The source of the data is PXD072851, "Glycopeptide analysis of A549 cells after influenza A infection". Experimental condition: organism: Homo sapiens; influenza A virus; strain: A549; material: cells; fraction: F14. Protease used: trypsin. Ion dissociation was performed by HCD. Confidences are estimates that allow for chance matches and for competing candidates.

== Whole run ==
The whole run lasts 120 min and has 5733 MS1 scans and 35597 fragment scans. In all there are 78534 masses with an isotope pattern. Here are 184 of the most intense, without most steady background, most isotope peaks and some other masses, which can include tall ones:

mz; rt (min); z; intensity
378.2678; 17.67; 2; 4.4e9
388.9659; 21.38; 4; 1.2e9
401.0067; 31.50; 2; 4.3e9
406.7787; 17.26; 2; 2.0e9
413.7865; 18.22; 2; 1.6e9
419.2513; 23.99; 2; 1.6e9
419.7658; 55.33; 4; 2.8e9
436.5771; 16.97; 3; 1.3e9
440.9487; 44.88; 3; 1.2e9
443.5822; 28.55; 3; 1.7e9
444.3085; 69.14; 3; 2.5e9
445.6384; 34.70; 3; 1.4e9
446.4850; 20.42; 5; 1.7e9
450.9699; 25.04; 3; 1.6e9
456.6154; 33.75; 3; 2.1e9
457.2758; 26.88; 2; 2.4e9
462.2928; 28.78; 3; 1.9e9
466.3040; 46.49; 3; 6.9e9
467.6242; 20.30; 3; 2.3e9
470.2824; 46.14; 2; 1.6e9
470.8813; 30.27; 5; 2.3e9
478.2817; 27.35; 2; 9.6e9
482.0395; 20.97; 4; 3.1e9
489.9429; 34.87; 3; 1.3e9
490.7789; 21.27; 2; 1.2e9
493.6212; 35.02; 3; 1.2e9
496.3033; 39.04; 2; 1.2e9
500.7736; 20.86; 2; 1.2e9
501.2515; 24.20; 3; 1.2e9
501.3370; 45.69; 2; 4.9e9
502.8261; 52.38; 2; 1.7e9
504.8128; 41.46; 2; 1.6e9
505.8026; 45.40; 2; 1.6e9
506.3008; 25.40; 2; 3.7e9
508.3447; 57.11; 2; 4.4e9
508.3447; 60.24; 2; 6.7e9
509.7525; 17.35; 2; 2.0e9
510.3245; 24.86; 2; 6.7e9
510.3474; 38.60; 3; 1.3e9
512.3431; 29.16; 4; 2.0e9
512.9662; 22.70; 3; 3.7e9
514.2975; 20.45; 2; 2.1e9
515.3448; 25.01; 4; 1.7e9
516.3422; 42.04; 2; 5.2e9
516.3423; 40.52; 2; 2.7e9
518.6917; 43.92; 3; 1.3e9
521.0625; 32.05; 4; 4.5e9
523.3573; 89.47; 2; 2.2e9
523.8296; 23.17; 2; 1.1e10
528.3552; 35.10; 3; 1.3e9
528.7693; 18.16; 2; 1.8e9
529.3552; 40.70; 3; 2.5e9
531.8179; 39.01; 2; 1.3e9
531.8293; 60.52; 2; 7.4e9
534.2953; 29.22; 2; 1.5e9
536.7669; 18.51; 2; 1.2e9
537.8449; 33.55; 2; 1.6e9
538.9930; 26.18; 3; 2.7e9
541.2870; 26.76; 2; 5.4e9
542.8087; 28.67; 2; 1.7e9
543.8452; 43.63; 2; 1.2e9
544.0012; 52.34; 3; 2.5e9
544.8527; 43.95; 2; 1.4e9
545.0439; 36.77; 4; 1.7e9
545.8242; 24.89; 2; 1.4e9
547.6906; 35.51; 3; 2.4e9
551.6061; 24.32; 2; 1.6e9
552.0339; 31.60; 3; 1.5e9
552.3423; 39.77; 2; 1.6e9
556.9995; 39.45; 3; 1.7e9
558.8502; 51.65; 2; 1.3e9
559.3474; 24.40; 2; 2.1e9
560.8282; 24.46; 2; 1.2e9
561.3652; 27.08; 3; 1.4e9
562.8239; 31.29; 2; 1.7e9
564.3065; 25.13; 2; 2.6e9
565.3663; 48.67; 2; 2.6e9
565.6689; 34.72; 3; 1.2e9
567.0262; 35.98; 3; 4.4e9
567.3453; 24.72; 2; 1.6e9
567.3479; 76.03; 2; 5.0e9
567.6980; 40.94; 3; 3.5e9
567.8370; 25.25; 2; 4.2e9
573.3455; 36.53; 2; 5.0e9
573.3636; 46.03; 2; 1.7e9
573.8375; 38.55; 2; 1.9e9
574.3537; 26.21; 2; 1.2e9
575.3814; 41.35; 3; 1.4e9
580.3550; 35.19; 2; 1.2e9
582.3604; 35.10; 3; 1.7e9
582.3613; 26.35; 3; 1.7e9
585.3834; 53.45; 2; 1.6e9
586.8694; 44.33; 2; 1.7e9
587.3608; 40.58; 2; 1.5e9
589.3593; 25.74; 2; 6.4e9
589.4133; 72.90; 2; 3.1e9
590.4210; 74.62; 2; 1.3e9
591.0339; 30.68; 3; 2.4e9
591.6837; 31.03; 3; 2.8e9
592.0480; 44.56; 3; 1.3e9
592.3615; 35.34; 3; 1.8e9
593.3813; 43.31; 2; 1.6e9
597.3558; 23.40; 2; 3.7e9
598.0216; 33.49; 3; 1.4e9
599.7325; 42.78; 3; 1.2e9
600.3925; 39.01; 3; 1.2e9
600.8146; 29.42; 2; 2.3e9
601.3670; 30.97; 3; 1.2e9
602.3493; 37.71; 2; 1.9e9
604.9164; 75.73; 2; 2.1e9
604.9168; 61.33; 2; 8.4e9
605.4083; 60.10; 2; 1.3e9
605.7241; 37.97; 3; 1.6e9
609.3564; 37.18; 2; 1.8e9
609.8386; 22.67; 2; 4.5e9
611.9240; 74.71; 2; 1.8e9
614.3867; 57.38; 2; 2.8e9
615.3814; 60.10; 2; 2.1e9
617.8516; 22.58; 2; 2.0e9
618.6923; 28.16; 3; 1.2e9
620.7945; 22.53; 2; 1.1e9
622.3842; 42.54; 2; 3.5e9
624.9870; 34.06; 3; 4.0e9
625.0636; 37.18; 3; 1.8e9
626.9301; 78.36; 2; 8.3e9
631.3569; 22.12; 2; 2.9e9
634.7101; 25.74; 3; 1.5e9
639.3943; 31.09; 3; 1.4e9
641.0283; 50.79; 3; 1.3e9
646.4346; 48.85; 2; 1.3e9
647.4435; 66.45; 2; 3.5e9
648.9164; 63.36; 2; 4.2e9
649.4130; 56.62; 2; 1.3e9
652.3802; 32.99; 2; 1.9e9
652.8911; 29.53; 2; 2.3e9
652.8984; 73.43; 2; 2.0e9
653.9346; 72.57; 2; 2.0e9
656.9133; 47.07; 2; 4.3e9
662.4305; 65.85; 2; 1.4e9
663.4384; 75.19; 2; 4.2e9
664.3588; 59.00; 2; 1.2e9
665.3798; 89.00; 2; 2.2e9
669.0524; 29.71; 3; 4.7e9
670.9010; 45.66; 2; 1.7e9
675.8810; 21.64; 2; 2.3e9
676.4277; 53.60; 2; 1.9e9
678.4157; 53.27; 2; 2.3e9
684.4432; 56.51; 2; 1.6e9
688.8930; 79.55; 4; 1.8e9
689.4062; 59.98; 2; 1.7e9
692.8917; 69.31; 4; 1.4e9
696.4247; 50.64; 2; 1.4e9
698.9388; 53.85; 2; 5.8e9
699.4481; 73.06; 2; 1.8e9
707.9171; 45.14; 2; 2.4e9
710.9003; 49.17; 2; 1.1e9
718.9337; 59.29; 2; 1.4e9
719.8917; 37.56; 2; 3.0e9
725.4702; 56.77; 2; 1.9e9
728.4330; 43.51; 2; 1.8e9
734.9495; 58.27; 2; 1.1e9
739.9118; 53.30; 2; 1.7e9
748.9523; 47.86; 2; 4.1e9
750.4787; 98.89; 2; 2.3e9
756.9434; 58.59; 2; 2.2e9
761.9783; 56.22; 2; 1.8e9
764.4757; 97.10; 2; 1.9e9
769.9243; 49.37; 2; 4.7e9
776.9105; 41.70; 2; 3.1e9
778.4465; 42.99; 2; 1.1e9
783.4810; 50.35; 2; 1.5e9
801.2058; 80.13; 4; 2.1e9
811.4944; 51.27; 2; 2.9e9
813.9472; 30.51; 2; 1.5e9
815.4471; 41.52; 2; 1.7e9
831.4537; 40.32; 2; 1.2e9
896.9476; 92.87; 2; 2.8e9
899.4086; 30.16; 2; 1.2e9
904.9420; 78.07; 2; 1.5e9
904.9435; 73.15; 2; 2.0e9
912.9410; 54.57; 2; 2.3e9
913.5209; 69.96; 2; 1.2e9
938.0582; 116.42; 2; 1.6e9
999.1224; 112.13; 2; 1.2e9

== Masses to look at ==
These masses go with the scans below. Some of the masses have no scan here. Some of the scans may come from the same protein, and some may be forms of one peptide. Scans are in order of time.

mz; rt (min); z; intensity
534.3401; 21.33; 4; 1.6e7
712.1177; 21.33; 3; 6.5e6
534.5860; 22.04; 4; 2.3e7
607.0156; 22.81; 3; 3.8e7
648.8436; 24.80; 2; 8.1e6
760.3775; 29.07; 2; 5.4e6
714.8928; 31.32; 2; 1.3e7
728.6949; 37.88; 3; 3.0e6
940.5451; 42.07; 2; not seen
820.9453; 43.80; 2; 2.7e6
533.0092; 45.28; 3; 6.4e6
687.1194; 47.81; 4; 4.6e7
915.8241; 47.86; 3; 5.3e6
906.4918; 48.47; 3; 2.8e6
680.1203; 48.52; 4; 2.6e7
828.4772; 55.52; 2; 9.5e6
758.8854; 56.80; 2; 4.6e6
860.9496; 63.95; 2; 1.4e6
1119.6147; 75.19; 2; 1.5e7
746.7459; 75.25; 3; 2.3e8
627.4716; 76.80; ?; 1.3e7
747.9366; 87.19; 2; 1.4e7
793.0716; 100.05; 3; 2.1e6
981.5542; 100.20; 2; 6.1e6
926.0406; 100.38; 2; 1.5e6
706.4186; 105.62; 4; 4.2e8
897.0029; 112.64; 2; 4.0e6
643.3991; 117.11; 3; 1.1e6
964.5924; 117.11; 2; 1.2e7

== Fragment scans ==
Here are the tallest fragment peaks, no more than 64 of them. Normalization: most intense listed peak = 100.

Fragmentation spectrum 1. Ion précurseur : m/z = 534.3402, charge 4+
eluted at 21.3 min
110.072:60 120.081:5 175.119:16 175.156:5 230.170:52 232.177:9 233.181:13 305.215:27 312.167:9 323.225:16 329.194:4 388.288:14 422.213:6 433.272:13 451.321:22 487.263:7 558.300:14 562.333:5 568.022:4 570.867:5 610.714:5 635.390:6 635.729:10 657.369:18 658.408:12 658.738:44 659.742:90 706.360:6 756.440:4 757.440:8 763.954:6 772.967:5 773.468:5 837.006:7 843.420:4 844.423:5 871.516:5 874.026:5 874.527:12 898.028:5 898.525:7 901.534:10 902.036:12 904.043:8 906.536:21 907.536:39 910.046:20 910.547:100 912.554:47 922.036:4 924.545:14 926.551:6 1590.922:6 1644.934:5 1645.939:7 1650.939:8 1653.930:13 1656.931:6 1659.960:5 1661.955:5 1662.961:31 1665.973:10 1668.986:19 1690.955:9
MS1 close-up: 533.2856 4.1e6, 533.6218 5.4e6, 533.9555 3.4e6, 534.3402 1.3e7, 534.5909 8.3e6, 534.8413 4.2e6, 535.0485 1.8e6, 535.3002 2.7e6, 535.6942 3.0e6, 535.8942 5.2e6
Proposed peptide: (+304.21)-QK(+304.21)EEQK(+304.21)K(+304.21), good
Source protein: Translation machinery-associated protein 7 (TMA7, Q9Y2S6) (or a close relative)
Labelled peaks: 305.215 (intact tag) | 433.272 (b1) | 451.321 (y1) | 562.333 (b4 2+) | 568.022 (y6 3+) | 570.867 (y4 2+) | 635.390 (y5 2+)

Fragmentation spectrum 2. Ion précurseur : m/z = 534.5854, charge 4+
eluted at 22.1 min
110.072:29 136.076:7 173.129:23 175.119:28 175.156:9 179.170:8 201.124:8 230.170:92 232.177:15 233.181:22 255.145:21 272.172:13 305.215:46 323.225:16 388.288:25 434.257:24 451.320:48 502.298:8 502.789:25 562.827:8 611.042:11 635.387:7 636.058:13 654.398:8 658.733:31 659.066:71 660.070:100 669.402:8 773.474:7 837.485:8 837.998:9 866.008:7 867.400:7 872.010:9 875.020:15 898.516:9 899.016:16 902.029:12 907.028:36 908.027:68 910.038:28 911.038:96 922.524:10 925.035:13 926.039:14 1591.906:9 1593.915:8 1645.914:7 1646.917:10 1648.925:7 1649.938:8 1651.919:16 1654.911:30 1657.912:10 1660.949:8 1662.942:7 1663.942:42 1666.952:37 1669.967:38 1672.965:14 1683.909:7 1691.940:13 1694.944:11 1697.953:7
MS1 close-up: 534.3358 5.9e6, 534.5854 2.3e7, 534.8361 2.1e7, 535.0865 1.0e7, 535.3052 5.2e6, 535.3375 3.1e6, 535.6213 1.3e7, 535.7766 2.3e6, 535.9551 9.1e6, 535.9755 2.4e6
Proposed peptide: (+304.21)-EK(+304.21)QEEK(+304.21)K(+304.21), tentative
Labelled peaks: 305.215 (intact tag) | 434.257 (b1) | 451.320 (y1) | 635.387 (y5 2+)

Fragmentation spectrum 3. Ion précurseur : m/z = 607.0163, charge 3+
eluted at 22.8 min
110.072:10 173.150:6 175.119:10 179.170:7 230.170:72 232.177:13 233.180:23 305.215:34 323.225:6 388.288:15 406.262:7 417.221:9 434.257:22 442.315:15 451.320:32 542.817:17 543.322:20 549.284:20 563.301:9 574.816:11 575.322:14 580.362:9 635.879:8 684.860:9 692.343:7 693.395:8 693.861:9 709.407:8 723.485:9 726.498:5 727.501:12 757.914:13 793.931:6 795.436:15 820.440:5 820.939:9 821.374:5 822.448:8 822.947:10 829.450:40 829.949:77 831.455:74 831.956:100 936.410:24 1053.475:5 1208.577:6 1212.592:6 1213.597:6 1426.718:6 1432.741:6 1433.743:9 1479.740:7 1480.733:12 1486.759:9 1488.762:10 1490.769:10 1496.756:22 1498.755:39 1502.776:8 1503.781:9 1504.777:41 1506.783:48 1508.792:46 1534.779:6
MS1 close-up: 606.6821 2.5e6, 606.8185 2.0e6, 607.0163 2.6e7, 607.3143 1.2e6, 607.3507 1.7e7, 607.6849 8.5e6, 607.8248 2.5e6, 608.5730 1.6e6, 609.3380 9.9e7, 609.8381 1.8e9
Proposed peptide: (+304.21)-EEEEDK(+304.21)K(+304.21), good
Source protein: Calreticulin (CALR, P27797)
Labelled peaks: 305.215 (intact tag) | 406.262 (a1) | 434.257 (b1) | 442.315 (y2 2+) | 451.320 (y1) | 563.301 (b2) | 684.860 (b6 2+) | 692.343 (b3) | 693.395 (y6 2+) | 936.410 (b5)

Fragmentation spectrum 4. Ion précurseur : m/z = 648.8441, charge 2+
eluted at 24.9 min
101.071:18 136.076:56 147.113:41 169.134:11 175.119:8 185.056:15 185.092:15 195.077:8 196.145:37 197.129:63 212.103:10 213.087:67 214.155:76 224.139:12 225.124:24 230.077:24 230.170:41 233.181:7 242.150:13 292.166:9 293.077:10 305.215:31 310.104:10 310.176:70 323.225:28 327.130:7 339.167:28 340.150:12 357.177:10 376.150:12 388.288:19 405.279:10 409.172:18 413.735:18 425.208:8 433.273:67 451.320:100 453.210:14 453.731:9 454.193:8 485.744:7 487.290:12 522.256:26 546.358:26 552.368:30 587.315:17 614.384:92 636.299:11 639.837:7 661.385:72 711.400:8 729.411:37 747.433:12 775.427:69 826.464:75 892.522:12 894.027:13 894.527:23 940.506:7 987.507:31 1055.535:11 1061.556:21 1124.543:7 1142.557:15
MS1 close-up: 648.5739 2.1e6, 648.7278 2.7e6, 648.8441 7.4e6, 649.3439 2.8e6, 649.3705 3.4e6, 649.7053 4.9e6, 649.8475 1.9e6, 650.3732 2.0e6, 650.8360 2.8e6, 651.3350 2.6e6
Proposed peptide: QIDNPDYK(+304.21), firm
Source protein: Calreticulin (CALR, P27797)
Labelled peaks: 101.071 (a1) | 136.076 (imm Y) | 214.155 (a2) | 224.139 (b2-H2O) | 225.124 (b2-NH3) | 242.150 (b2) | 305.215 (intact tag) | 327.130 (internal DNP) | 339.167 (b3-H2O) | 340.150 (b3-NH3) | 357.177 (b3) | 376.150 (internal PDY) | 413.735 (y4 2+) | 451.320 (y1) | 453.210 (b4-H2O) | 454.193 (b4-NH3) | 614.384 (y2) | 639.837 (p-H2O 2+) | 711.400 (y3-H2O) | 729.411 (y3) | 826.464 (y4) | 940.506 (y5) | 1055.535 (y6)

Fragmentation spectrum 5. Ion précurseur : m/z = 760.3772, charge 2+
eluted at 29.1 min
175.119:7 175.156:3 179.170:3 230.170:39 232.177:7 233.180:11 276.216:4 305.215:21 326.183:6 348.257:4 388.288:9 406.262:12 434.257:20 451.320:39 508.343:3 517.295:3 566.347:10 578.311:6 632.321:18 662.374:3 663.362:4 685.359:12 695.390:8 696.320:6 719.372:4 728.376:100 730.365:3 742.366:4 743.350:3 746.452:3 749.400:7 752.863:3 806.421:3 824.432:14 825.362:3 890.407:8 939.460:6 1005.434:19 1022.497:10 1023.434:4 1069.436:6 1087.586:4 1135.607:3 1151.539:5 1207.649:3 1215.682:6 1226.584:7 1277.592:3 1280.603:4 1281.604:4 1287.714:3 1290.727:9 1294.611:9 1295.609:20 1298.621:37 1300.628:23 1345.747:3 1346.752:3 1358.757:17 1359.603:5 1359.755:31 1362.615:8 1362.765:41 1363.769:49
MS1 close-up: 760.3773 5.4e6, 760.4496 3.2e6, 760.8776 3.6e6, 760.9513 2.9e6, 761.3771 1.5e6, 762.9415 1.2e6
Proposed peptide: (+304.21)-EM(+15.99)DEEDK(+304.21), firm
Source protein: Translation machinery-associated protein 7 (TMA7, Q9Y2S6)
Labelled peaks: 305.215 (intact tag) | 406.262 (a1) | 434.257 (b1) | 451.320 (y1) | 517.295 (b2-CH4SO) | 566.347 (y2) | 632.321 (b3-CH4SO) | 695.390 (y3) | 696.320 (b3) | 728.376 (p-CH4SO 2+) | 806.421 (y4-H2O) | 824.432 (y4) | 825.362 (b4) | 890.407 (b5-CH4SO) | 939.460 (y5) | 1005.434 (b6-CH4SO) | 1022.497 (y6-CH4SO) | 1069.436 (b6)

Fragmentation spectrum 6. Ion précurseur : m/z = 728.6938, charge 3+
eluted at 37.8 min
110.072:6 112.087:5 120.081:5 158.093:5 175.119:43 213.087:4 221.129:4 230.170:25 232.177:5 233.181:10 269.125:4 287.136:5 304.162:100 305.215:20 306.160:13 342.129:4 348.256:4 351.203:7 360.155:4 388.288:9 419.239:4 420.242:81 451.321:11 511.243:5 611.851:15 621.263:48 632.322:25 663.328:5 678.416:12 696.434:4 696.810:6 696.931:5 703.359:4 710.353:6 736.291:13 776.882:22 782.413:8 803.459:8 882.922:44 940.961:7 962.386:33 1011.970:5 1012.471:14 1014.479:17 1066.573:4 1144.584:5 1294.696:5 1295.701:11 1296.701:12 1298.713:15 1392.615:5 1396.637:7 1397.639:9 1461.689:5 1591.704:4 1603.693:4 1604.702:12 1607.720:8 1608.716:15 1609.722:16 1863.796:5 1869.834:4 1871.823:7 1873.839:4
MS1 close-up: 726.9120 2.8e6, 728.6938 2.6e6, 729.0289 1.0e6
Proposed peptide: (+304.21)-DPDASK(+304.21)PEDW(+15.99)DER, fair
Source protein: Calreticulin (CALR, P27797), if the peptide is right
Labelled peaks: 112.087 (imm R-NH3) | 158.093 (y1-NH3) | 175.119 (y1) | 213.087 (internal PD) | 287.136 (y2-NH3) | 304.162 (y2) | 305.215 (intact tag) | 342.129 (internal PED) | 420.242 (b1) | 611.851 (b6 2+) | 621.263 (y4) | 632.322 (b3) | 703.359 (b4) | 736.291 (y5) | 776.882 (y10 2+) | 782.413 (b9 2+) | 803.459 (internal PDASK(+304.21)) | 882.922 (y12 2+) | 940.961 (b11 2+) | 962.386 (y7)

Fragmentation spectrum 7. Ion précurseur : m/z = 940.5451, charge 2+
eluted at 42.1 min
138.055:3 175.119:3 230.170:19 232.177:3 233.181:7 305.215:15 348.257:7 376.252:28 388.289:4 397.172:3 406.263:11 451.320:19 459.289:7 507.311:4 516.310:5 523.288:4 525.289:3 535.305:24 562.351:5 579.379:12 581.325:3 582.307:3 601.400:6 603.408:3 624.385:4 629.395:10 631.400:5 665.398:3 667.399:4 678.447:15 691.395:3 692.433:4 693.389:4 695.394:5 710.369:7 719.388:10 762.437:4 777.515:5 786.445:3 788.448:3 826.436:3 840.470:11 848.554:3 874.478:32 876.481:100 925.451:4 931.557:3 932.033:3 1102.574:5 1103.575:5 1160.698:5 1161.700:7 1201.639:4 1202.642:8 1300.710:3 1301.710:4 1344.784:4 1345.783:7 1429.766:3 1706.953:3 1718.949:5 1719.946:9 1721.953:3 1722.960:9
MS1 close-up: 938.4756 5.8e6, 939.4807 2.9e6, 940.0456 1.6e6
Proposed peptide: (+304.21)-TEPSPNTAVVQK(+304.21) isolated at M+1, firm
Source protein: Membrane-bound glycerophospholipid O-acyltransferase 2 (MBOAT2, Q6ZWT7)
Labelled peaks: 305.215 (intact tag) | 406.263 (b1) | 451.320 (y1) | 507.311 (a2) | 535.305 (b2) | 562.351 (y2-NH3) | 579.379 (y2) | 678.447 (y3) | 691.395 (a4) | 719.388 (b4) | 777.515 (y4) | 848.554 (y5) | 1102.574 (b8) | 1103.575 (b8 isotope) | 1160.698 (y8) | 1161.700 (y8 isotope) | 1201.639 (b9) | 1202.642 (b9 isotope) | 1300.710 (b10) | 1301.710 (b10 isotope) | 1344.784 (y10) | 1345.783 (y10 isotope)

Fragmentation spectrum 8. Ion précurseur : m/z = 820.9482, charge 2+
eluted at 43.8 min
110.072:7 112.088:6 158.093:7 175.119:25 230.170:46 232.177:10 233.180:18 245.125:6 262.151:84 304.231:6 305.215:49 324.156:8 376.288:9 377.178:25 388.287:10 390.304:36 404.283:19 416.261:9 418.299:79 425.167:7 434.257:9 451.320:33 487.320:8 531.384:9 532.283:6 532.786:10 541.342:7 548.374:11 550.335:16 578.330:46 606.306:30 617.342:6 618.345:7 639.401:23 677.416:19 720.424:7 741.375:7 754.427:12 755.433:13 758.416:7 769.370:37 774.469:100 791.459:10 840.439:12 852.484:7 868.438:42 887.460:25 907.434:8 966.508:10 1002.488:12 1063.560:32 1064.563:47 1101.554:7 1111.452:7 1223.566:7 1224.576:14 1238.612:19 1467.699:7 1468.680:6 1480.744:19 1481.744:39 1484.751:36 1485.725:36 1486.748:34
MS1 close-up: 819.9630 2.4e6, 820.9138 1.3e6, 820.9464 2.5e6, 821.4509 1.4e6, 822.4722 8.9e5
Proposed peptide: (+304.21)-LC(+57.02)PPDDSTK(+304.21), firm
Source protein: Regulator of nonsense transcripts 3B (UPF3B, Q9BZI7)
Labelled peaks: 305.215 (intact tag) | 390.304 (a1) | 418.299 (b1) | 425.167 (internal PPDD) | 451.320 (y1) | 532.283 (y7 2+) | 550.335 (a2) | 578.330 (b2) | 639.401 (y3) | 754.427 (y4) | 887.460 (b5) | 966.508 (y6) | 1002.488 (b6) | 1063.560 (y7)

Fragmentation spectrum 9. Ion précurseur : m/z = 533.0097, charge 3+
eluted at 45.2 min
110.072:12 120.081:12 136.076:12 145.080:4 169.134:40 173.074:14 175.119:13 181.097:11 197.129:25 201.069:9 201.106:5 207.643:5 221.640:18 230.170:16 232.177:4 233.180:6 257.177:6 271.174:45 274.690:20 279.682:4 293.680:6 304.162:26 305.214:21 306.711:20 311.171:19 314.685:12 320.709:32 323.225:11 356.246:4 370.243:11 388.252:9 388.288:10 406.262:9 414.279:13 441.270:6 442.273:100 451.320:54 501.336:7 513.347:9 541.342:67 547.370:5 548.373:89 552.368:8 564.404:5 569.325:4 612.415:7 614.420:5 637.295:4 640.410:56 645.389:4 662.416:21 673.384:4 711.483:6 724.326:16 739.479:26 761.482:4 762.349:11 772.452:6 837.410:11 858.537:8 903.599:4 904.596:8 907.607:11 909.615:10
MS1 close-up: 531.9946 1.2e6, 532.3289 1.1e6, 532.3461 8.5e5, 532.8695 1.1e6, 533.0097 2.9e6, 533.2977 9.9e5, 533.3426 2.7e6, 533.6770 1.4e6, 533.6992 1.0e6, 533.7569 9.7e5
Proposed peptide: (+304.21)-HVVVPVNPK(+304.21), firm
Source protein: ATP-dependent RNA helicase DDX1 (DDX1, Q92499)
Labelled peaks: 110.072 (imm H) | 169.134 (internal VP-CO) | 197.129 (internal VP) | 221.640 (b1 2+) | 271.174 (b2 2+) | 274.690 (y2 2+) | 305.214 (intact tag) | 311.171 (internal PVN) | 320.709 (b3 2+) | 370.243 (b4 2+) | 414.279 (a1) | 442.273 (b1) | 451.320 (y1) | 513.347 (a2) | 541.342 (b2) | 548.373 (y2) | 612.415 (a3) | 640.410 (b3) | 645.389 (y3-NH3) | 662.416 (y3) | 711.483 (a4) | 739.479 (b4) | 761.482 (y4) | 858.537 (y5)

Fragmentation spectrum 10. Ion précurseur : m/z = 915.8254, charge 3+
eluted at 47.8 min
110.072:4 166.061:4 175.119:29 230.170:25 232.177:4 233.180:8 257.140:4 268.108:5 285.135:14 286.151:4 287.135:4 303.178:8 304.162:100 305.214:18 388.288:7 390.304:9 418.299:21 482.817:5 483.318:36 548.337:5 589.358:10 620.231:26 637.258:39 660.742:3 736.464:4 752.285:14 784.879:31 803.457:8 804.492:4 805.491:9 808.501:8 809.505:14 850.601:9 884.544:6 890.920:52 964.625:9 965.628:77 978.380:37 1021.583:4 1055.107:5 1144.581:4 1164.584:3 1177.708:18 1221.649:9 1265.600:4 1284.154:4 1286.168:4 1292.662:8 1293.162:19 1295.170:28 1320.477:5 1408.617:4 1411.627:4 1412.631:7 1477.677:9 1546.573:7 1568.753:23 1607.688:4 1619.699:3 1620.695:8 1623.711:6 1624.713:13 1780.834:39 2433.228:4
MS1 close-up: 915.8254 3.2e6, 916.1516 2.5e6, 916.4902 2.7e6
Proposed peptide: (+304.21)-IK(+304.21)DPDASK(+304.21)PEDW(+31.99)DER, good
Source protein: Calreticulin (CALR, P27797)
Labelled peaks: 175.119 (y1) | 286.151 (y2-H2O) | 287.135 (y2-NH3) | 304.162 (y2) | 305.214 (intact tag) | 390.304 (a1) | 418.299 (b1) | 483.318 (b3 2+) | 548.337 (internal K(+304.21)D) | 589.358 (b5 2+) | 620.231 (y4-NH3) | 637.258 (y4) | 752.285 (y5) | 784.879 (y10 2+) | 803.457 (internal PDASK(+304.21)) | 850.601 (b2) | 884.544 (b8 2+) | 890.920 (y12 2+) | 965.628 (b3) | 978.380 (y7) | 1055.107 (b11 2+) | 1164.584 (y14 2+) | 1177.708 (b5) | 1221.649 (b13 2+) | 1286.168 (b14 2+) | 1568.753 (y10) | 1780.834 (y12)

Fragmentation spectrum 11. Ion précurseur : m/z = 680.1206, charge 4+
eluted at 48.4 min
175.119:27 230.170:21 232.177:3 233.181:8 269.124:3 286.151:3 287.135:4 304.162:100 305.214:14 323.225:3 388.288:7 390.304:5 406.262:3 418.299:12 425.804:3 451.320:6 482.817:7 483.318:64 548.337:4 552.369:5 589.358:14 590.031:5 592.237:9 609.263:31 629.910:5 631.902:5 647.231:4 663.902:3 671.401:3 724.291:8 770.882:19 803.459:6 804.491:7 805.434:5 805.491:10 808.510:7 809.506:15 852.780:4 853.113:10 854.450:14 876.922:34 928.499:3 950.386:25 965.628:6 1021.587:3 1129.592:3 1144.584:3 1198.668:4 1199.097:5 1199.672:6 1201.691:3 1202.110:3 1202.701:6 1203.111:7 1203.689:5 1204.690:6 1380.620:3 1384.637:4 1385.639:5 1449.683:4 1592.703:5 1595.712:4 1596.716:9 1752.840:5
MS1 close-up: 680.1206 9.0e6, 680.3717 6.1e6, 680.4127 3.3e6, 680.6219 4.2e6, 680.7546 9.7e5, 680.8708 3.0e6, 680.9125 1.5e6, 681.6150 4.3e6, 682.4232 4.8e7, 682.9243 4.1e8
Compared with scan 10, this peptide measures about 28.00 Da lighter. Shared peaks include scan 10's b1, b3, b3 2+, b5 2+, y1 and y2. Moved by the same mass, divided by the ion's charge: scan 10's y4 to 609.263, y5 to 724.291, y7 to 950.386, y10 2+ to 770.882, y12 to 1752.840.
Proposed peptide: (+304.21)-IK(+304.21)DPDASK(+304.21)PEDW(+3.99)DER, good
Source protein: Calreticulin (CALR, P27797)
Labelled peaks: 175.119 (y1) | 286.151 (y2-H2O) | 287.135 (y2-NH3) | 304.162 (y2) | 305.214 (intact tag) | 390.304 (a1) | 418.299 (b1) | 425.804 (b2 2+) | 483.318 (b3 2+) | 548.337 (internal K(+304.21)D) | 589.358 (b5 2+) | 590.031 (b8 3+) | 592.237 (y4-NH3) | 609.263 (y4) | 647.231 (internal PEDW(+3.99)D) | 724.291 (y5) | 770.882 (y10 2+) | 803.459 (internal PDASK(+304.21)) | 805.434 (b13 3+) | 876.922 (y12 2+) | 950.386 (y7) | 965.628 (b3) | 1752.840 (y12)

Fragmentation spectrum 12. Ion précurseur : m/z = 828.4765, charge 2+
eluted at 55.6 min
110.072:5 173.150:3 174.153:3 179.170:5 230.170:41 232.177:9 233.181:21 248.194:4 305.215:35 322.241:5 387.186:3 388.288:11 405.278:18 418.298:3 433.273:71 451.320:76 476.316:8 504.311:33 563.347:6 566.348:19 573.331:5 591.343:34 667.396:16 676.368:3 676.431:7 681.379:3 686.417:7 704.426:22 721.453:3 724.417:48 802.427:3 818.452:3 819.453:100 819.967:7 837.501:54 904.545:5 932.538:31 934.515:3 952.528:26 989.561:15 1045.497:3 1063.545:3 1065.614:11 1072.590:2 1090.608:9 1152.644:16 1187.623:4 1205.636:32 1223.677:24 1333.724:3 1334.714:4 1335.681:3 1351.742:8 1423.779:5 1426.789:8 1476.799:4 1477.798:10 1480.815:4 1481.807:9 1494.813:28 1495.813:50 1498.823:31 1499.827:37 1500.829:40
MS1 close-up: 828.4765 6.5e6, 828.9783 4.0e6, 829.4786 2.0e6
Proposed peptide: (+304.21)-QASLDLGTDK(+304.21), firm
Source protein: ATP-dependent RNA helicase DDX1 (DDX1, Q92499)
Labelled peaks: 305.215 (intact tag) | 387.186 (internal ASLD) | 405.278 (a1) | 433.273 (b1) | 451.320 (y1) | 476.316 (a2) | 504.311 (b2) | 563.347 (a3) | 566.348 (y2) | 573.331 (b3-H2O) | 591.343 (b3) | 667.396 (y3) | 676.431 (a4) | 686.417 (b4-H2O) | 704.426 (b4) | 724.417 (y4) | 802.427 (b5-NH3) | 819.453 (b5) | 819.967 (p-NH3 2+) | 837.501 (y5) | 904.545 (a6) | 932.538 (b6) | 934.515 (y6-H2O) | 952.528 (y6) | 989.561 (b7) | 1065.614 (y7) | 1072.590 (b8-H2O) | 1090.608 (b8) | 1152.644 (y8) | 1187.623 (b9-H2O) | 1205.636 (b9) | 1223.677 (y9)

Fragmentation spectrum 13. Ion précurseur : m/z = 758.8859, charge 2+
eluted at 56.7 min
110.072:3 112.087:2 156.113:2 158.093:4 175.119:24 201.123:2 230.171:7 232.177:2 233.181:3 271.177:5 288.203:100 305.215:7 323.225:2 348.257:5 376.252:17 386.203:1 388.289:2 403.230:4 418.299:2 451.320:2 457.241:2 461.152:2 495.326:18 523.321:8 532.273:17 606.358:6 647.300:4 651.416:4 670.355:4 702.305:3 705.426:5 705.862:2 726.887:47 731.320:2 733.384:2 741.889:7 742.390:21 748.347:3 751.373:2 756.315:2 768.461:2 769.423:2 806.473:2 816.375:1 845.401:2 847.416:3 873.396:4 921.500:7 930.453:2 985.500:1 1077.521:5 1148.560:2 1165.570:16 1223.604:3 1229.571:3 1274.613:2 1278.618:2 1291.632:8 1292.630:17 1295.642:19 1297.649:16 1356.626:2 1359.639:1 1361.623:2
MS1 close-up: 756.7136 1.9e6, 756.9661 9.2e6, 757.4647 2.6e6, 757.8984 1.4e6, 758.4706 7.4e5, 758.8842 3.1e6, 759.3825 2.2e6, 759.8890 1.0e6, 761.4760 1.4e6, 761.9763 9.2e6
Proposed peptide: (+304.21)-AFM(+15.99)VTDEDIR, firm
Source protein: Methyl-CpG-binding domain protein 3 (MBD3, O95983)
Labelled peaks: 112.087 (imm R-NH3) | 158.093 (y1-NH3) | 175.119 (y1) | 201.123 (internal VT) | 271.177 (y2-NH3) | 288.203 (y2) | 305.215 (intact tag) | 348.257 (a1) | 376.252 (b1) | 386.203 (y3-NH3) | 403.230 (y3) | 461.152 (internal TDED) | 495.326 (a2) | 523.321 (b2) | 532.273 (y4) | 606.358 (b3-CH4SO) | 647.300 (y5) | 670.355 (b3) | 705.426 (b4-CH4SO) | 726.887 (p-CH4SO 2+) | 731.320 (y6-NH3) | 748.347 (y6) | 769.423 (b4) | 806.473 (b5-CH4SO) | 847.416 (y7) | 921.500 (b6-CH4SO) | 930.453 (y8-CH4SO) | 985.500 (b6) | 1077.521 (y9-CH4SO) | 1165.570 (b8-CH4SO) | 1229.571 (b8)

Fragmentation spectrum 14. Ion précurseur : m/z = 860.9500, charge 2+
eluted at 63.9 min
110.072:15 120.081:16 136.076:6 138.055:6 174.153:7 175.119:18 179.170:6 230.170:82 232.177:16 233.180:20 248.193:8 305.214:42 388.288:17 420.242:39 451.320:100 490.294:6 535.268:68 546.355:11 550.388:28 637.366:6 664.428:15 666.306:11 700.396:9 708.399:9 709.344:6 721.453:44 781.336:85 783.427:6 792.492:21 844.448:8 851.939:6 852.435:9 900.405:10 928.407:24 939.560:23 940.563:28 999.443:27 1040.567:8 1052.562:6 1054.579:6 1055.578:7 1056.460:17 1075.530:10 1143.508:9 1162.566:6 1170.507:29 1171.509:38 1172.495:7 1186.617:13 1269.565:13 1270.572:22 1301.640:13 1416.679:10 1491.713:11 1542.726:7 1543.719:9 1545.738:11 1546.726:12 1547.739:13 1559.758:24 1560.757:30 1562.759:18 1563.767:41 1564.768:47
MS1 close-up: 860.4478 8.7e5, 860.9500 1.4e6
Proposed peptide: (+304.21)-DDMDFAGNVK(+304.21) isolated at M+1, firm
Source protein: CCAAT/enhancer-binding protein zeta (CEBPZ, Q03701)
Labelled peaks: 120.081 (imm F) | 305.214 (intact tag) | 420.242 (b1) | 451.320 (y1) | 535.268 (b2) | 550.388 (y2) | 664.428 (y3) | 666.306 (b3) | 721.453 (y4) | 781.336 (b4) | 792.492 (y5) | 851.939 (p-NH3 2+) | 852.435 (p-NH3 2+ isotope) | 900.405 (a5) | 928.407 (b5) | 939.560 (y6) | 940.563 (y6 isotope) | 999.443 (b6) | 1054.579 (y7) | 1055.578 (y7 isotope) | 1056.460 (b7) | 1170.507 (b8) | 1171.509 (b8 isotope) | 1269.565 (b9) | 1270.572 (b9 isotope)

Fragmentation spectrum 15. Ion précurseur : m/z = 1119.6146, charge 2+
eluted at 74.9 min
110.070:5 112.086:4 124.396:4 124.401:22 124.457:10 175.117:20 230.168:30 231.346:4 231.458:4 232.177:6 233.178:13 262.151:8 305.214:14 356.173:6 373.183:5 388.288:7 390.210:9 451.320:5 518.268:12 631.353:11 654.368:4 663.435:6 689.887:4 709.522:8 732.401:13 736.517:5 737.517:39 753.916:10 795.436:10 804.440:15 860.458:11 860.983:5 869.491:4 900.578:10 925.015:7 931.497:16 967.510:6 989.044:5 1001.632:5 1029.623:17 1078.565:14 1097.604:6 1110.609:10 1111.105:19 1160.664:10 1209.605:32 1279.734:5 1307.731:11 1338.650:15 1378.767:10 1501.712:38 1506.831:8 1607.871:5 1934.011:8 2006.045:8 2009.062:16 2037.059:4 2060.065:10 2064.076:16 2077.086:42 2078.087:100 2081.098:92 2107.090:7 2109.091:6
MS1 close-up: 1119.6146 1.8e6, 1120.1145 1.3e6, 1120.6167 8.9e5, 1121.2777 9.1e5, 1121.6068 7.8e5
Proposed peptide: (+304.21)-K(+304.21)YEMFAQTLQQSR, firm
Source protein: Transitional endoplasmic reticulum ATPase (VCP, P55072)
Labelled peaks: 112.086 (imm R-NH3) | 175.117 (y1) | 262.151 (y2) | 305.214 (intact tag) | 373.183 (y3-NH3) | 390.210 (y3) | 518.268 (y4) | 631.353 (y5) | 689.887 (b6 2+) | 709.522 (a1) | 732.401 (y6) | 737.517 (b1) | 753.916 (b7 2+) | 795.436 (b8-H2O 2+) | 804.440 (b8 2+) | 860.458 (y7) | 860.983 (b9 2+) | 900.578 (b2) | 925.015 (b10 2+) | 931.497 (y8) | 989.044 (b11 2+) | 1001.632 (a3) | 1029.623 (b3) | 1078.565 (y9) | 1110.609 (p-H2O 2+) | 1111.105 (p-NH3 2+) | 1160.664 (b4) | 1209.605 (y10) | 1279.734 (a5) | 1307.731 (b5) | 1338.650 (y11) | 1378.767 (b6) | 1501.712 (y12) | 1506.831 (b7) | 1607.871 (b8)

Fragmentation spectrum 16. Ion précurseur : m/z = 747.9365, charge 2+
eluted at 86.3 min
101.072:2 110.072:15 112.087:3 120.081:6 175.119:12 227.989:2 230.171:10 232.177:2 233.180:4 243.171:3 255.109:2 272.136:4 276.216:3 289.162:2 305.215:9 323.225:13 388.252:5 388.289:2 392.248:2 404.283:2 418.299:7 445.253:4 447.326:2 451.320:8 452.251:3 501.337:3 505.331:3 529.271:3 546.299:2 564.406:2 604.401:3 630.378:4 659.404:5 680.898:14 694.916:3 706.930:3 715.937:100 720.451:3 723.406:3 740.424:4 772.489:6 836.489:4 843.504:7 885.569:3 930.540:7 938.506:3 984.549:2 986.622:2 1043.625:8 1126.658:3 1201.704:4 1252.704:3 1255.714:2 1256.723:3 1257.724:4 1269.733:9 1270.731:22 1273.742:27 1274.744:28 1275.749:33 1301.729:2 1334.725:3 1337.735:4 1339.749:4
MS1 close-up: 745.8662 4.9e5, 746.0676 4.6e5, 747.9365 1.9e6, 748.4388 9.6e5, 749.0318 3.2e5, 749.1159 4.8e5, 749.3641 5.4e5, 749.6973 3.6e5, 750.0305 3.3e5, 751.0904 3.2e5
Proposed peptide: (+304.21)-M(+15.99)LSALLTGVNR, good
Source protein: CCAAT/enhancer-binding protein zeta (CEBPZ, Q03701)
Labelled peaks: 112.087 (imm R-NH3) | 175.119 (y1) | 272.136 (y2-NH3) | 289.162 (y2) | 305.215 (intact tag) | 445.253 (y4) | 452.251 (b1) | 501.337 (b2-CH4SO) | 529.271 (y5-NH3) | 546.299 (y5) | 659.404 (b4-CH4SO) | 715.937 (p-CH4SO 2+) | 723.406 (b4) | 772.489 (b5-CH4SO) | 836.489 (b5) | 843.504 (y8) | 885.569 (b6-CH4SO) | 930.540 (y9) | 986.622 (b7-CH4SO) | 1043.625 (y10)

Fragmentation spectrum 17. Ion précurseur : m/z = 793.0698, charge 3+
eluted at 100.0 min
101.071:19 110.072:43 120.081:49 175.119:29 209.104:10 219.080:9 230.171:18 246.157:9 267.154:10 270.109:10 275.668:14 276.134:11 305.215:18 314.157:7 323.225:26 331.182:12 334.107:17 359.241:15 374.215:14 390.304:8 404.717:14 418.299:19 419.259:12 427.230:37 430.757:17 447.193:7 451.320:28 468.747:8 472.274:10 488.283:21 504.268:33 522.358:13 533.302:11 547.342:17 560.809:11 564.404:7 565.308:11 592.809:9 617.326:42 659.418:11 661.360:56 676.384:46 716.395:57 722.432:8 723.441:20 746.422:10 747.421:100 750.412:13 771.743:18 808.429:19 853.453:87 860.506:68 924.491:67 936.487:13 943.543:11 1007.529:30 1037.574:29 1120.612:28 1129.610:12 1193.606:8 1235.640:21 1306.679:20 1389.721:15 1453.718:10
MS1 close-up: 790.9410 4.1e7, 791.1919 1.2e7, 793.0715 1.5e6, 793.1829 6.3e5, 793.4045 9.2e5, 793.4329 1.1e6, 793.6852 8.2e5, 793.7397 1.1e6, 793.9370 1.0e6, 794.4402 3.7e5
Proposed peptide: (+304.21)-LEEALM(+15.99)ADM(+15.99)LAHVEELAR, good
Source protein: Methyl-CpG-binding domain protein 3 (MBD3, O95983)
Labelled peaks: 110.072 (imm H) | 175.119 (y1) | 209.104 (internal AH) | 219.080 (internal M(+15.99)A) | 246.157 (y2) | 305.215 (intact tag) | 334.107 (internal M(+15.99)AD) | 359.241 (y3) | 390.304 (a1) | 418.299 (b1) | 427.230 (y7 2+) | 447.193 (internal LM(+15.99)AD) | 488.283 (y4) | 547.342 (b2) | 560.809 (y10-CH4SO 2+) | 592.809 (y10 2+) | 617.326 (y5) | 676.384 (b3) | 716.395 (y6) | 747.421 (b4) | 771.743 (p-CH4SO 3+) | 853.453 (y7) | 860.506 (b5) | 924.491 (y8) | 943.543 (b6-CH4SO) | 1037.574 (y9) | 1120.612 (y10-CH4SO) | 1129.610 (b8-CH4SO) | 1193.606 (b8) | 1235.640 (y11-CH4SO) | 1306.679 (y12-CH4SO) | 1389.721 (b10-CH4SO) | 1453.718 (b10)

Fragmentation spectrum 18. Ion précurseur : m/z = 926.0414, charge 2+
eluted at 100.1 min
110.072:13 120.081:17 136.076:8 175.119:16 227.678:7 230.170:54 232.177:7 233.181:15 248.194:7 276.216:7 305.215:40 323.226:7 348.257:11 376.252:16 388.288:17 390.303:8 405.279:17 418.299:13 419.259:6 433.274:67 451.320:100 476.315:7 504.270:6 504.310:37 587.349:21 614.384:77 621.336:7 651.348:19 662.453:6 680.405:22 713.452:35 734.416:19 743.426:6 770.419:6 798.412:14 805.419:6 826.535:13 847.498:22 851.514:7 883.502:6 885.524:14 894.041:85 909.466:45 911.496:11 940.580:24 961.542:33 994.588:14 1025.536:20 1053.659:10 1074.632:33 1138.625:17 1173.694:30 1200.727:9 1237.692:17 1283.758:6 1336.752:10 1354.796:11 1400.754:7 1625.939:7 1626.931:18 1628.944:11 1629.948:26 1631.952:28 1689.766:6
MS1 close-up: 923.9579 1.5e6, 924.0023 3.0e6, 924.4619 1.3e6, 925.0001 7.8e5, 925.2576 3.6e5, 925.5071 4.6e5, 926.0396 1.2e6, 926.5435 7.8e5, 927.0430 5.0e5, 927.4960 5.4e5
Proposed peptide: (+304.21)-QAM(+15.99)FLNLVYK(+304.21), firm
Source protein: CCAAT/enhancer-binding protein zeta (CEBPZ, Q03701)
Labelled peaks: 120.081 (imm F) | 136.076 (imm Y) | 305.215 (intact tag) | 405.279 (a1) | 433.274 (b1) | 451.320 (y1) | 476.315 (a2) | 504.310 (b2) | 587.349 (b3-CH4SO) | 614.384 (y2) | 651.348 (b3) | 713.452 (y3) | 734.416 (b4-CH4SO) | 770.419 (a4) | 798.412 (b4) | 826.535 (y4) | 847.498 (b5-CH4SO) | 883.502 (a5) | 894.041 (p-CH4SO 2+) | 911.496 (b5) | 940.580 (y5) | 961.542 (b6-CH4SO) | 1025.536 (b6) | 1053.659 (y6) | 1074.632 (b7-CH4SO) | 1138.625 (b7) | 1173.694 (b8-CH4SO) | 1200.727 (y7) | 1237.692 (b8) | 1336.752 (b9-CH4SO) | 1354.796 (y9-CH4SO) | 1400.754 (b9)

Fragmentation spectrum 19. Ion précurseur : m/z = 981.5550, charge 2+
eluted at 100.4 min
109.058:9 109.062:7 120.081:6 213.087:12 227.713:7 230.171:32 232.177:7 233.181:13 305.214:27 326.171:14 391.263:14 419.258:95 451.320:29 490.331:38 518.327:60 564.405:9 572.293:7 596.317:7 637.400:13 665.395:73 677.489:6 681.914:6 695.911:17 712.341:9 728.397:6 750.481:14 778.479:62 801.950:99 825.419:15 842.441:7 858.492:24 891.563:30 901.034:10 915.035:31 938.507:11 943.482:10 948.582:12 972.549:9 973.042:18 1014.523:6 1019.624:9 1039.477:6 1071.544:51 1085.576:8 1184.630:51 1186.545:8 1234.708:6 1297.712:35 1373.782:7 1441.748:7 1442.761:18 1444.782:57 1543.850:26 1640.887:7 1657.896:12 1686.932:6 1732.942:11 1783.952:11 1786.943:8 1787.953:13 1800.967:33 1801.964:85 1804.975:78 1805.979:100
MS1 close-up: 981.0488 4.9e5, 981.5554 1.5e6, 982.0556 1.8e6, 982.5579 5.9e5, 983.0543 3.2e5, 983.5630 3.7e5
Proposed peptide: (+304.21)-NVFIIGATNRPDIID, firm
Source protein: Transitional endoplasmic reticulum ATPase (VCP, P55072)
Labelled peaks: 120.081 (imm F) | 213.087 (internal PD) | 305.214 (intact tag) | 326.171 (internal PDI) | 391.263 (a1) | 419.258 (b1) | 490.331 (a2) | 518.327 (b2) | 572.293 (y5) | 637.400 (a3) | 665.395 (b3) | 695.911 (b10 2+) | 728.397 (y6) | 750.481 (a4) | 778.479 (b4) | 801.950 (b12 2+) | 825.419 (y7-NH3) | 842.441 (y7) | 858.492 (b13 2+) | 891.563 (b5) | 915.035 (b14 2+) | 943.482 (y8) | 948.582 (b6) | 972.549 (p-H2O 2+) | 973.042 (p-NH3 2+) | 1014.523 (y9) | 1019.624 (b7) | 1071.544 (y10) | 1184.630 (y11) | 1234.708 (b9) | 1297.712 (y12) | 1373.782 (b10-NH3) | 1444.782 (y13) | 1543.850 (y14)

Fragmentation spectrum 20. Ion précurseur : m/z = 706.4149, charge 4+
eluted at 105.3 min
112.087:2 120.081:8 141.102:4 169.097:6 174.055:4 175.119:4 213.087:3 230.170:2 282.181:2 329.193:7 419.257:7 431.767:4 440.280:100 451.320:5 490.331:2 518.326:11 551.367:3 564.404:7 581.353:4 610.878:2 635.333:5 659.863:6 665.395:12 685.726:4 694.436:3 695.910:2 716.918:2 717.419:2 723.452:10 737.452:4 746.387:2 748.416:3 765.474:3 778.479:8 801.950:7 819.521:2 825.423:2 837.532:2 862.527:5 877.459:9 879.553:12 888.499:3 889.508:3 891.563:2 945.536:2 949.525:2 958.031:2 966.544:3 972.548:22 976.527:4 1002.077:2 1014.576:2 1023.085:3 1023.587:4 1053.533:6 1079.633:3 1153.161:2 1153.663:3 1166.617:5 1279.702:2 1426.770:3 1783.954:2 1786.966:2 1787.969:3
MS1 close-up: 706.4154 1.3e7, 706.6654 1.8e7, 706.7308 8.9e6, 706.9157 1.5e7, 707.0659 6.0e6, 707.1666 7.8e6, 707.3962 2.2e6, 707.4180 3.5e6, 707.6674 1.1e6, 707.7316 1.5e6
Against scan 19, this peptide measures about 860.54 Da heavier. Shared peaks include scan 19's b1, b2, b3, b4, b5, b10 2+ and b12 2+.
Proposed peptide: (+304.21)-NVFIIGATNRPDIIDPAILRPGR, good
Source protein: Transitional endoplasmic reticulum ATPase (VCP, P55072)
Labelled peaks: 112.087 (imm R-NH3) | 120.081 (imm F) | 141.102 (internal PA-CO) | 169.097 (internal PA) | 175.119 (y1) | 213.087 (internal PD) | 282.181 (internal PAI) | 329.193 (y3) | 419.257 (b1) | 431.767 (y8-NH3 2+) | 440.280 (y8 2+) | 490.331 (a2) | 518.326 (b2) | 551.367 (internal PAILR) | 581.353 (y5-NH3) | 610.878 (y11 2+) | 665.395 (b3) | 694.436 (y6-NH3) | 695.910 (b10 2+) | 716.918 (y13 2+) | 717.419 (y13 2+ isotope) | 765.474 (y7-NH3) | 778.479 (b4) | 801.950 (b12 2+) | 862.527 (y8-NH3) | 879.553 (y8) | 891.563 (b5) | 958.031 (y18-NH3 2+) | 966.544 (y18 2+) | 972.548 (b15 2+) | 1014.576 (y19-NH3 2+) | 1023.085 (y19 2+) | 1023.587 (y19 2+ isotope) | 1079.633 (y20 2+) | 1153.161 (y21 2+) | 1153.663 (y21 2+ isotope)

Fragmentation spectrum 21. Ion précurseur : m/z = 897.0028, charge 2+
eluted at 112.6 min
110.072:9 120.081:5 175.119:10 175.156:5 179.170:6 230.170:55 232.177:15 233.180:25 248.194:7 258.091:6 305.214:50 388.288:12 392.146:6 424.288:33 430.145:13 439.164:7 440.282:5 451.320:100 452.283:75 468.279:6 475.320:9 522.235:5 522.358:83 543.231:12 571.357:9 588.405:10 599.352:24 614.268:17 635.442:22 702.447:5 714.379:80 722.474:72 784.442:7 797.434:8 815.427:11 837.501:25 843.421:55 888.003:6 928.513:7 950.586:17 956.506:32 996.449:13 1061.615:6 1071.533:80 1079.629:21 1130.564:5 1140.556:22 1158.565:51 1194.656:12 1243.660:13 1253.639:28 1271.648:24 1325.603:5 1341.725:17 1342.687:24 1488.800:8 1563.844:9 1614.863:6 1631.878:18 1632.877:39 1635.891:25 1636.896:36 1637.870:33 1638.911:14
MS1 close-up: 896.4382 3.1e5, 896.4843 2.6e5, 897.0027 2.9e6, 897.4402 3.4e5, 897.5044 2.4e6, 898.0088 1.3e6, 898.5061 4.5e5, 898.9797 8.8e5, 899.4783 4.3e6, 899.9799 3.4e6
Proposed peptide: (+304.21)-FFDELDSIAK(+304.21), firm
Source protein: Transitional endoplasmic reticulum ATPase (VCP, P55072)
Labelled peaks: 120.081 (imm F) | 305.214 (intact tag) | 392.146 (internal FDE) | 424.288 (a1) | 451.320 (y1) | 452.283 (b1) | 522.358 (y2) | 571.357 (a2) | 599.352 (b2) | 635.442 (y3) | 714.379 (b3) | 722.474 (y4) | 815.427 (a4) | 837.501 (y5) | 843.421 (b4) | 888.003 (p-H2O 2+) | 928.513 (a5) | 950.586 (y6) | 956.506 (b5) | 1061.615 (y7-H2O) | 1071.533 (b6) | 1079.629 (y7) | 1130.564 (a7) | 1140.556 (b7-H2O) | 1158.565 (b7) | 1194.656 (y8) | 1243.660 (a8) | 1253.639 (b8-H2O) | 1271.648 (b8) | 1341.725 (y9) | 1342.687 (b9)

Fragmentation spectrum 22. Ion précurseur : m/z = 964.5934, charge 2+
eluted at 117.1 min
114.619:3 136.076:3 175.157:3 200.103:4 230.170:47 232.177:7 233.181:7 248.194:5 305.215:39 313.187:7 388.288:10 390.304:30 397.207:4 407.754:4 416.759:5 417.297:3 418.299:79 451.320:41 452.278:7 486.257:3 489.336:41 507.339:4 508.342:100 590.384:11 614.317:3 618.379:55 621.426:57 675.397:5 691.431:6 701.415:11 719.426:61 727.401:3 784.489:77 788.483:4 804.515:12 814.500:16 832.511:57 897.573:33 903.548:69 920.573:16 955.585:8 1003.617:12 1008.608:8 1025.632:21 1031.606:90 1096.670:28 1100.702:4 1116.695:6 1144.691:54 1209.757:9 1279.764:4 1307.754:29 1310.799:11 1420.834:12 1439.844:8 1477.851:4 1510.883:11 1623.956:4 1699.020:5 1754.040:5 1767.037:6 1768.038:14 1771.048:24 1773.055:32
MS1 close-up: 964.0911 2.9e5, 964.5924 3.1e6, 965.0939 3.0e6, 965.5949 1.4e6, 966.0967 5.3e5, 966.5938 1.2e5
Proposed peptide: (+304.21)-LAETLAQIYLGK(+304.21), firm
Source protein: Dimethyladenosine transferase 2, mitochondrial (TFB2M, Q9H5Q4)
Labelled peaks: 136.076 (imm Y) | 200.103 (internal AQ) | 305.215 (intact tag) | 313.187 (internal LAQ) | 390.304 (a1) | 418.299 (b1) | 451.320 (y1) | 489.336 (b2) | 508.342 (y2) | 590.384 (a3) | 618.379 (b3) | 621.426 (y3) | 691.431 (a4) | 701.415 (b4-H2O) | 719.426 (b4) | 784.489 (y4) | 804.515 (a5) | 814.500 (b5-H2O) | 832.511 (b5) | 897.573 (y5) | 903.548 (b6) | 955.585 (p-H2O 2+) | 1003.617 (a7) | 1008.608 (y6-NH3) | 1025.632 (y6) | 1031.606 (b7) | 1096.670 (y7) | 1116.695 (a8) | 1144.691 (b8) | 1209.757 (y8) | 1279.764 (a9) | 1307.754 (b9) | 1310.799 (y9) | 1420.834 (b10) | 1439.844 (y10) | 1477.851 (b11) | 1510.883 (y11)

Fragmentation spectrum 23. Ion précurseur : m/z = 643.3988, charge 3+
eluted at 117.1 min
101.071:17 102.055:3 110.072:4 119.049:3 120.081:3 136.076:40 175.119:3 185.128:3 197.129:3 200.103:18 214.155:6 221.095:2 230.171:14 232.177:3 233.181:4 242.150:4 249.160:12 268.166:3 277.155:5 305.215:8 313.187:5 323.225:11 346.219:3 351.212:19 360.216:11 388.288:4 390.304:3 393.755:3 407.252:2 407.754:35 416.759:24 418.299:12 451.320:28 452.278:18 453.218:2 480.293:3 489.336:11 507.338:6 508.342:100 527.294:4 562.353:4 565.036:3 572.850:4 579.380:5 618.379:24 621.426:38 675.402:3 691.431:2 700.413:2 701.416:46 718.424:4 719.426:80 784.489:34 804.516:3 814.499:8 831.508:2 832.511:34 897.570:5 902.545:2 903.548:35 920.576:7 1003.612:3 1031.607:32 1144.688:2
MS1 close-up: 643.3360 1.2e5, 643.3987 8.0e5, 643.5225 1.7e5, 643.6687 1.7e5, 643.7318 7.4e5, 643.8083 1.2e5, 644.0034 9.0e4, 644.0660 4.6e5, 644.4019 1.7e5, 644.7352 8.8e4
The same neutral mass as scan 22, in a different charge state and at about the same time. Recurring here: scan 22's b6, b7, b8, y1, y2, y3, y4 and y5.
Proposed peptide: (+304.21)-LAETLAQIYLGK(+304.21), firm
Source protein: Dimethyladenosine transferase 2, mitochondrial (TFB2M, Q9H5Q4)
Labelled peaks: 101.071 (imm Q) | 102.055 (imm E) | 136.076 (imm Y) | 185.128 (internal LA) | 200.103 (internal AQ) | 214.155 (internal QI-CO) | 242.150 (internal QI) | 249.160 (internal IY-CO) | 277.155 (internal IY) | 305.215 (intact tag) | 313.187 (internal LAQ) | 390.304 (a1) | 418.299 (b1) | 451.320 (y1) | 489.336 (b2) | 508.342 (y2) | 618.379 (b3) | 621.426 (y3) | 691.431 (a4) | 701.416 (b4-H2O) | 719.426 (b4) | 784.489 (y4) | 804.516 (a5) | 814.499 (b5-H2O) | 832.511 (b5) | 897.570 (y5) | 903.548 (b6) | 1003.612 (a7) | 1031.607 (b7) | 1144.688 (b8)

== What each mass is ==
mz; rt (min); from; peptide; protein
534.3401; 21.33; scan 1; (+304.21)-QK(+304.21)EEQK(+304.21)K(+304.21); TMA7 (or a close relative)
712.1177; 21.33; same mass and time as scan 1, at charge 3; (+304.21)-QK(+304.21)EEQK(+304.21)K(+304.21); TMA7 (or a close relative)
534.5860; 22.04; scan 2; (+304.21)-EK(+304.21)QEEK(+304.21)K(+304.21) (uncertain); -
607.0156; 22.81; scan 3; (+304.21)-EEEEDK(+304.21)K(+304.21); CALR
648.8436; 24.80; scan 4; QIDNPDYK(+304.21); CALR
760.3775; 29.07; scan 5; (+304.21)-EM(+15.99)DEEDK(+304.21); TMA7
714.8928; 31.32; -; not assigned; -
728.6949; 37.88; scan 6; (+304.21)-DPDASK(+304.21)PEDW(+15.99)DER (uncertain); CALR, if the peptide is right
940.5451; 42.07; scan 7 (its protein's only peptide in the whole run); (+304.21)-TEPSPNTAVVQK(+304.21) isolated at M+1; MBOAT2 (rests on one peptide)
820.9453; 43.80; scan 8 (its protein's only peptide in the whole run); (+304.21)-LC(+57.02)PPDDSTK(+304.21); UPF3B (rests on one peptide)
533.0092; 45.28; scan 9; (+304.21)-HVVVPVNPK(+304.21); DDX1
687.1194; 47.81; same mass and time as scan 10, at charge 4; (+304.21)-IK(+304.21)DPDASK(+304.21)PEDW(+31.99)DER; CALR
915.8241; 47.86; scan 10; (+304.21)-IK(+304.21)DPDASK(+304.21)PEDW(+31.99)DER; CALR
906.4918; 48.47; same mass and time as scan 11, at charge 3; (+304.21)-IK(+304.21)DPDASK(+304.21)PEDW(+3.99)DER; CALR
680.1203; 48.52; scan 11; (+304.21)-IK(+304.21)DPDASK(+304.21)PEDW(+3.99)DER; CALR
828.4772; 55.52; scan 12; (+304.21)-QASLDLGTDK(+304.21); DDX1
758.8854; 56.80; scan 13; (+304.21)-AFM(+15.99)VTDEDIR; MBD3
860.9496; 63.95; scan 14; (+304.21)-DDMDFAGNVK(+304.21) isolated at M+1; CEBPZ
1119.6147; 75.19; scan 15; (+304.21)-K(+304.21)YEMFAQTLQQSR; VCP
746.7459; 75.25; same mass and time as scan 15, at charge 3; (+304.21)-K(+304.21)YEMFAQTLQQSR; VCP
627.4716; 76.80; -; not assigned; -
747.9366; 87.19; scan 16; (+304.21)-M(+15.99)LSALLTGVNR; CEBPZ
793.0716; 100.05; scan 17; (+304.21)-LEEALM(+15.99)ADM(+15.99)LAHVEELAR; MBD3
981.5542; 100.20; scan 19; (+304.21)-NVFIIGATNRPDIID; VCP
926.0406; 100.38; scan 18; (+304.21)-QAM(+15.99)FLNLVYK(+304.21); CEBPZ
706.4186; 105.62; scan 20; (+304.21)-NVFIIGATNRPDIIDPAILRPGR; VCP
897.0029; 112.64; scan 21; (+304.21)-FFDELDSIAK(+304.21); VCP
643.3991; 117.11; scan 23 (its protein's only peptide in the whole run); (+304.21)-LAETLAQIYLGK(+304.21); TFB2M (rests on one peptide)
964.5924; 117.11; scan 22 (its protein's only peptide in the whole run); (+304.21)-LAETLAQIYLGK(+304.21); TFB2M (rests on one peptide)

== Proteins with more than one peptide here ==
- Scans 1 and 5: 2 peptides of Translation machinery-associated protein 7 (TMA7, Q9Y2S6). These scans cover residues 21-27 and 33-39 of its 64 residues. 1 of the peptides could also come from a close relative.
- Scans 3, 4, 10 and 11: 3 peptides of Calreticulin (CALR, P27797). These scans cover residues 208-222, 279-286 and 369-375 of its 417 residues. Scan 6 may belong here too.
- Scans 9 and 12: 2 peptides of ATP-dependent RNA helicase DDX1 (DDX1, Q92499). These scans cover residues 153-162 and 443-451 of its 740 residues.
- Scans 13 and 17: 2 peptides of Methyl-CpG-binding domain protein 3 (MBD3, O95983). These scans cover residues 217-226 and 239-256 of its 291 residues.
- Scans 14, 16 and 18: 3 peptides of CCAAT/enhancer-binding protein zeta (CEBPZ, Q03701). These scans cover residues 482-492, 563-572 and 862-871 of its 1054 residues.
- Scans 15, 19, 20 and 21: 4 peptides of Transitional endoplasmic reticulum ATPase (VCP, P55072). These scans cover residues 575-584, 616-638 and 754-766 of its 806 residues.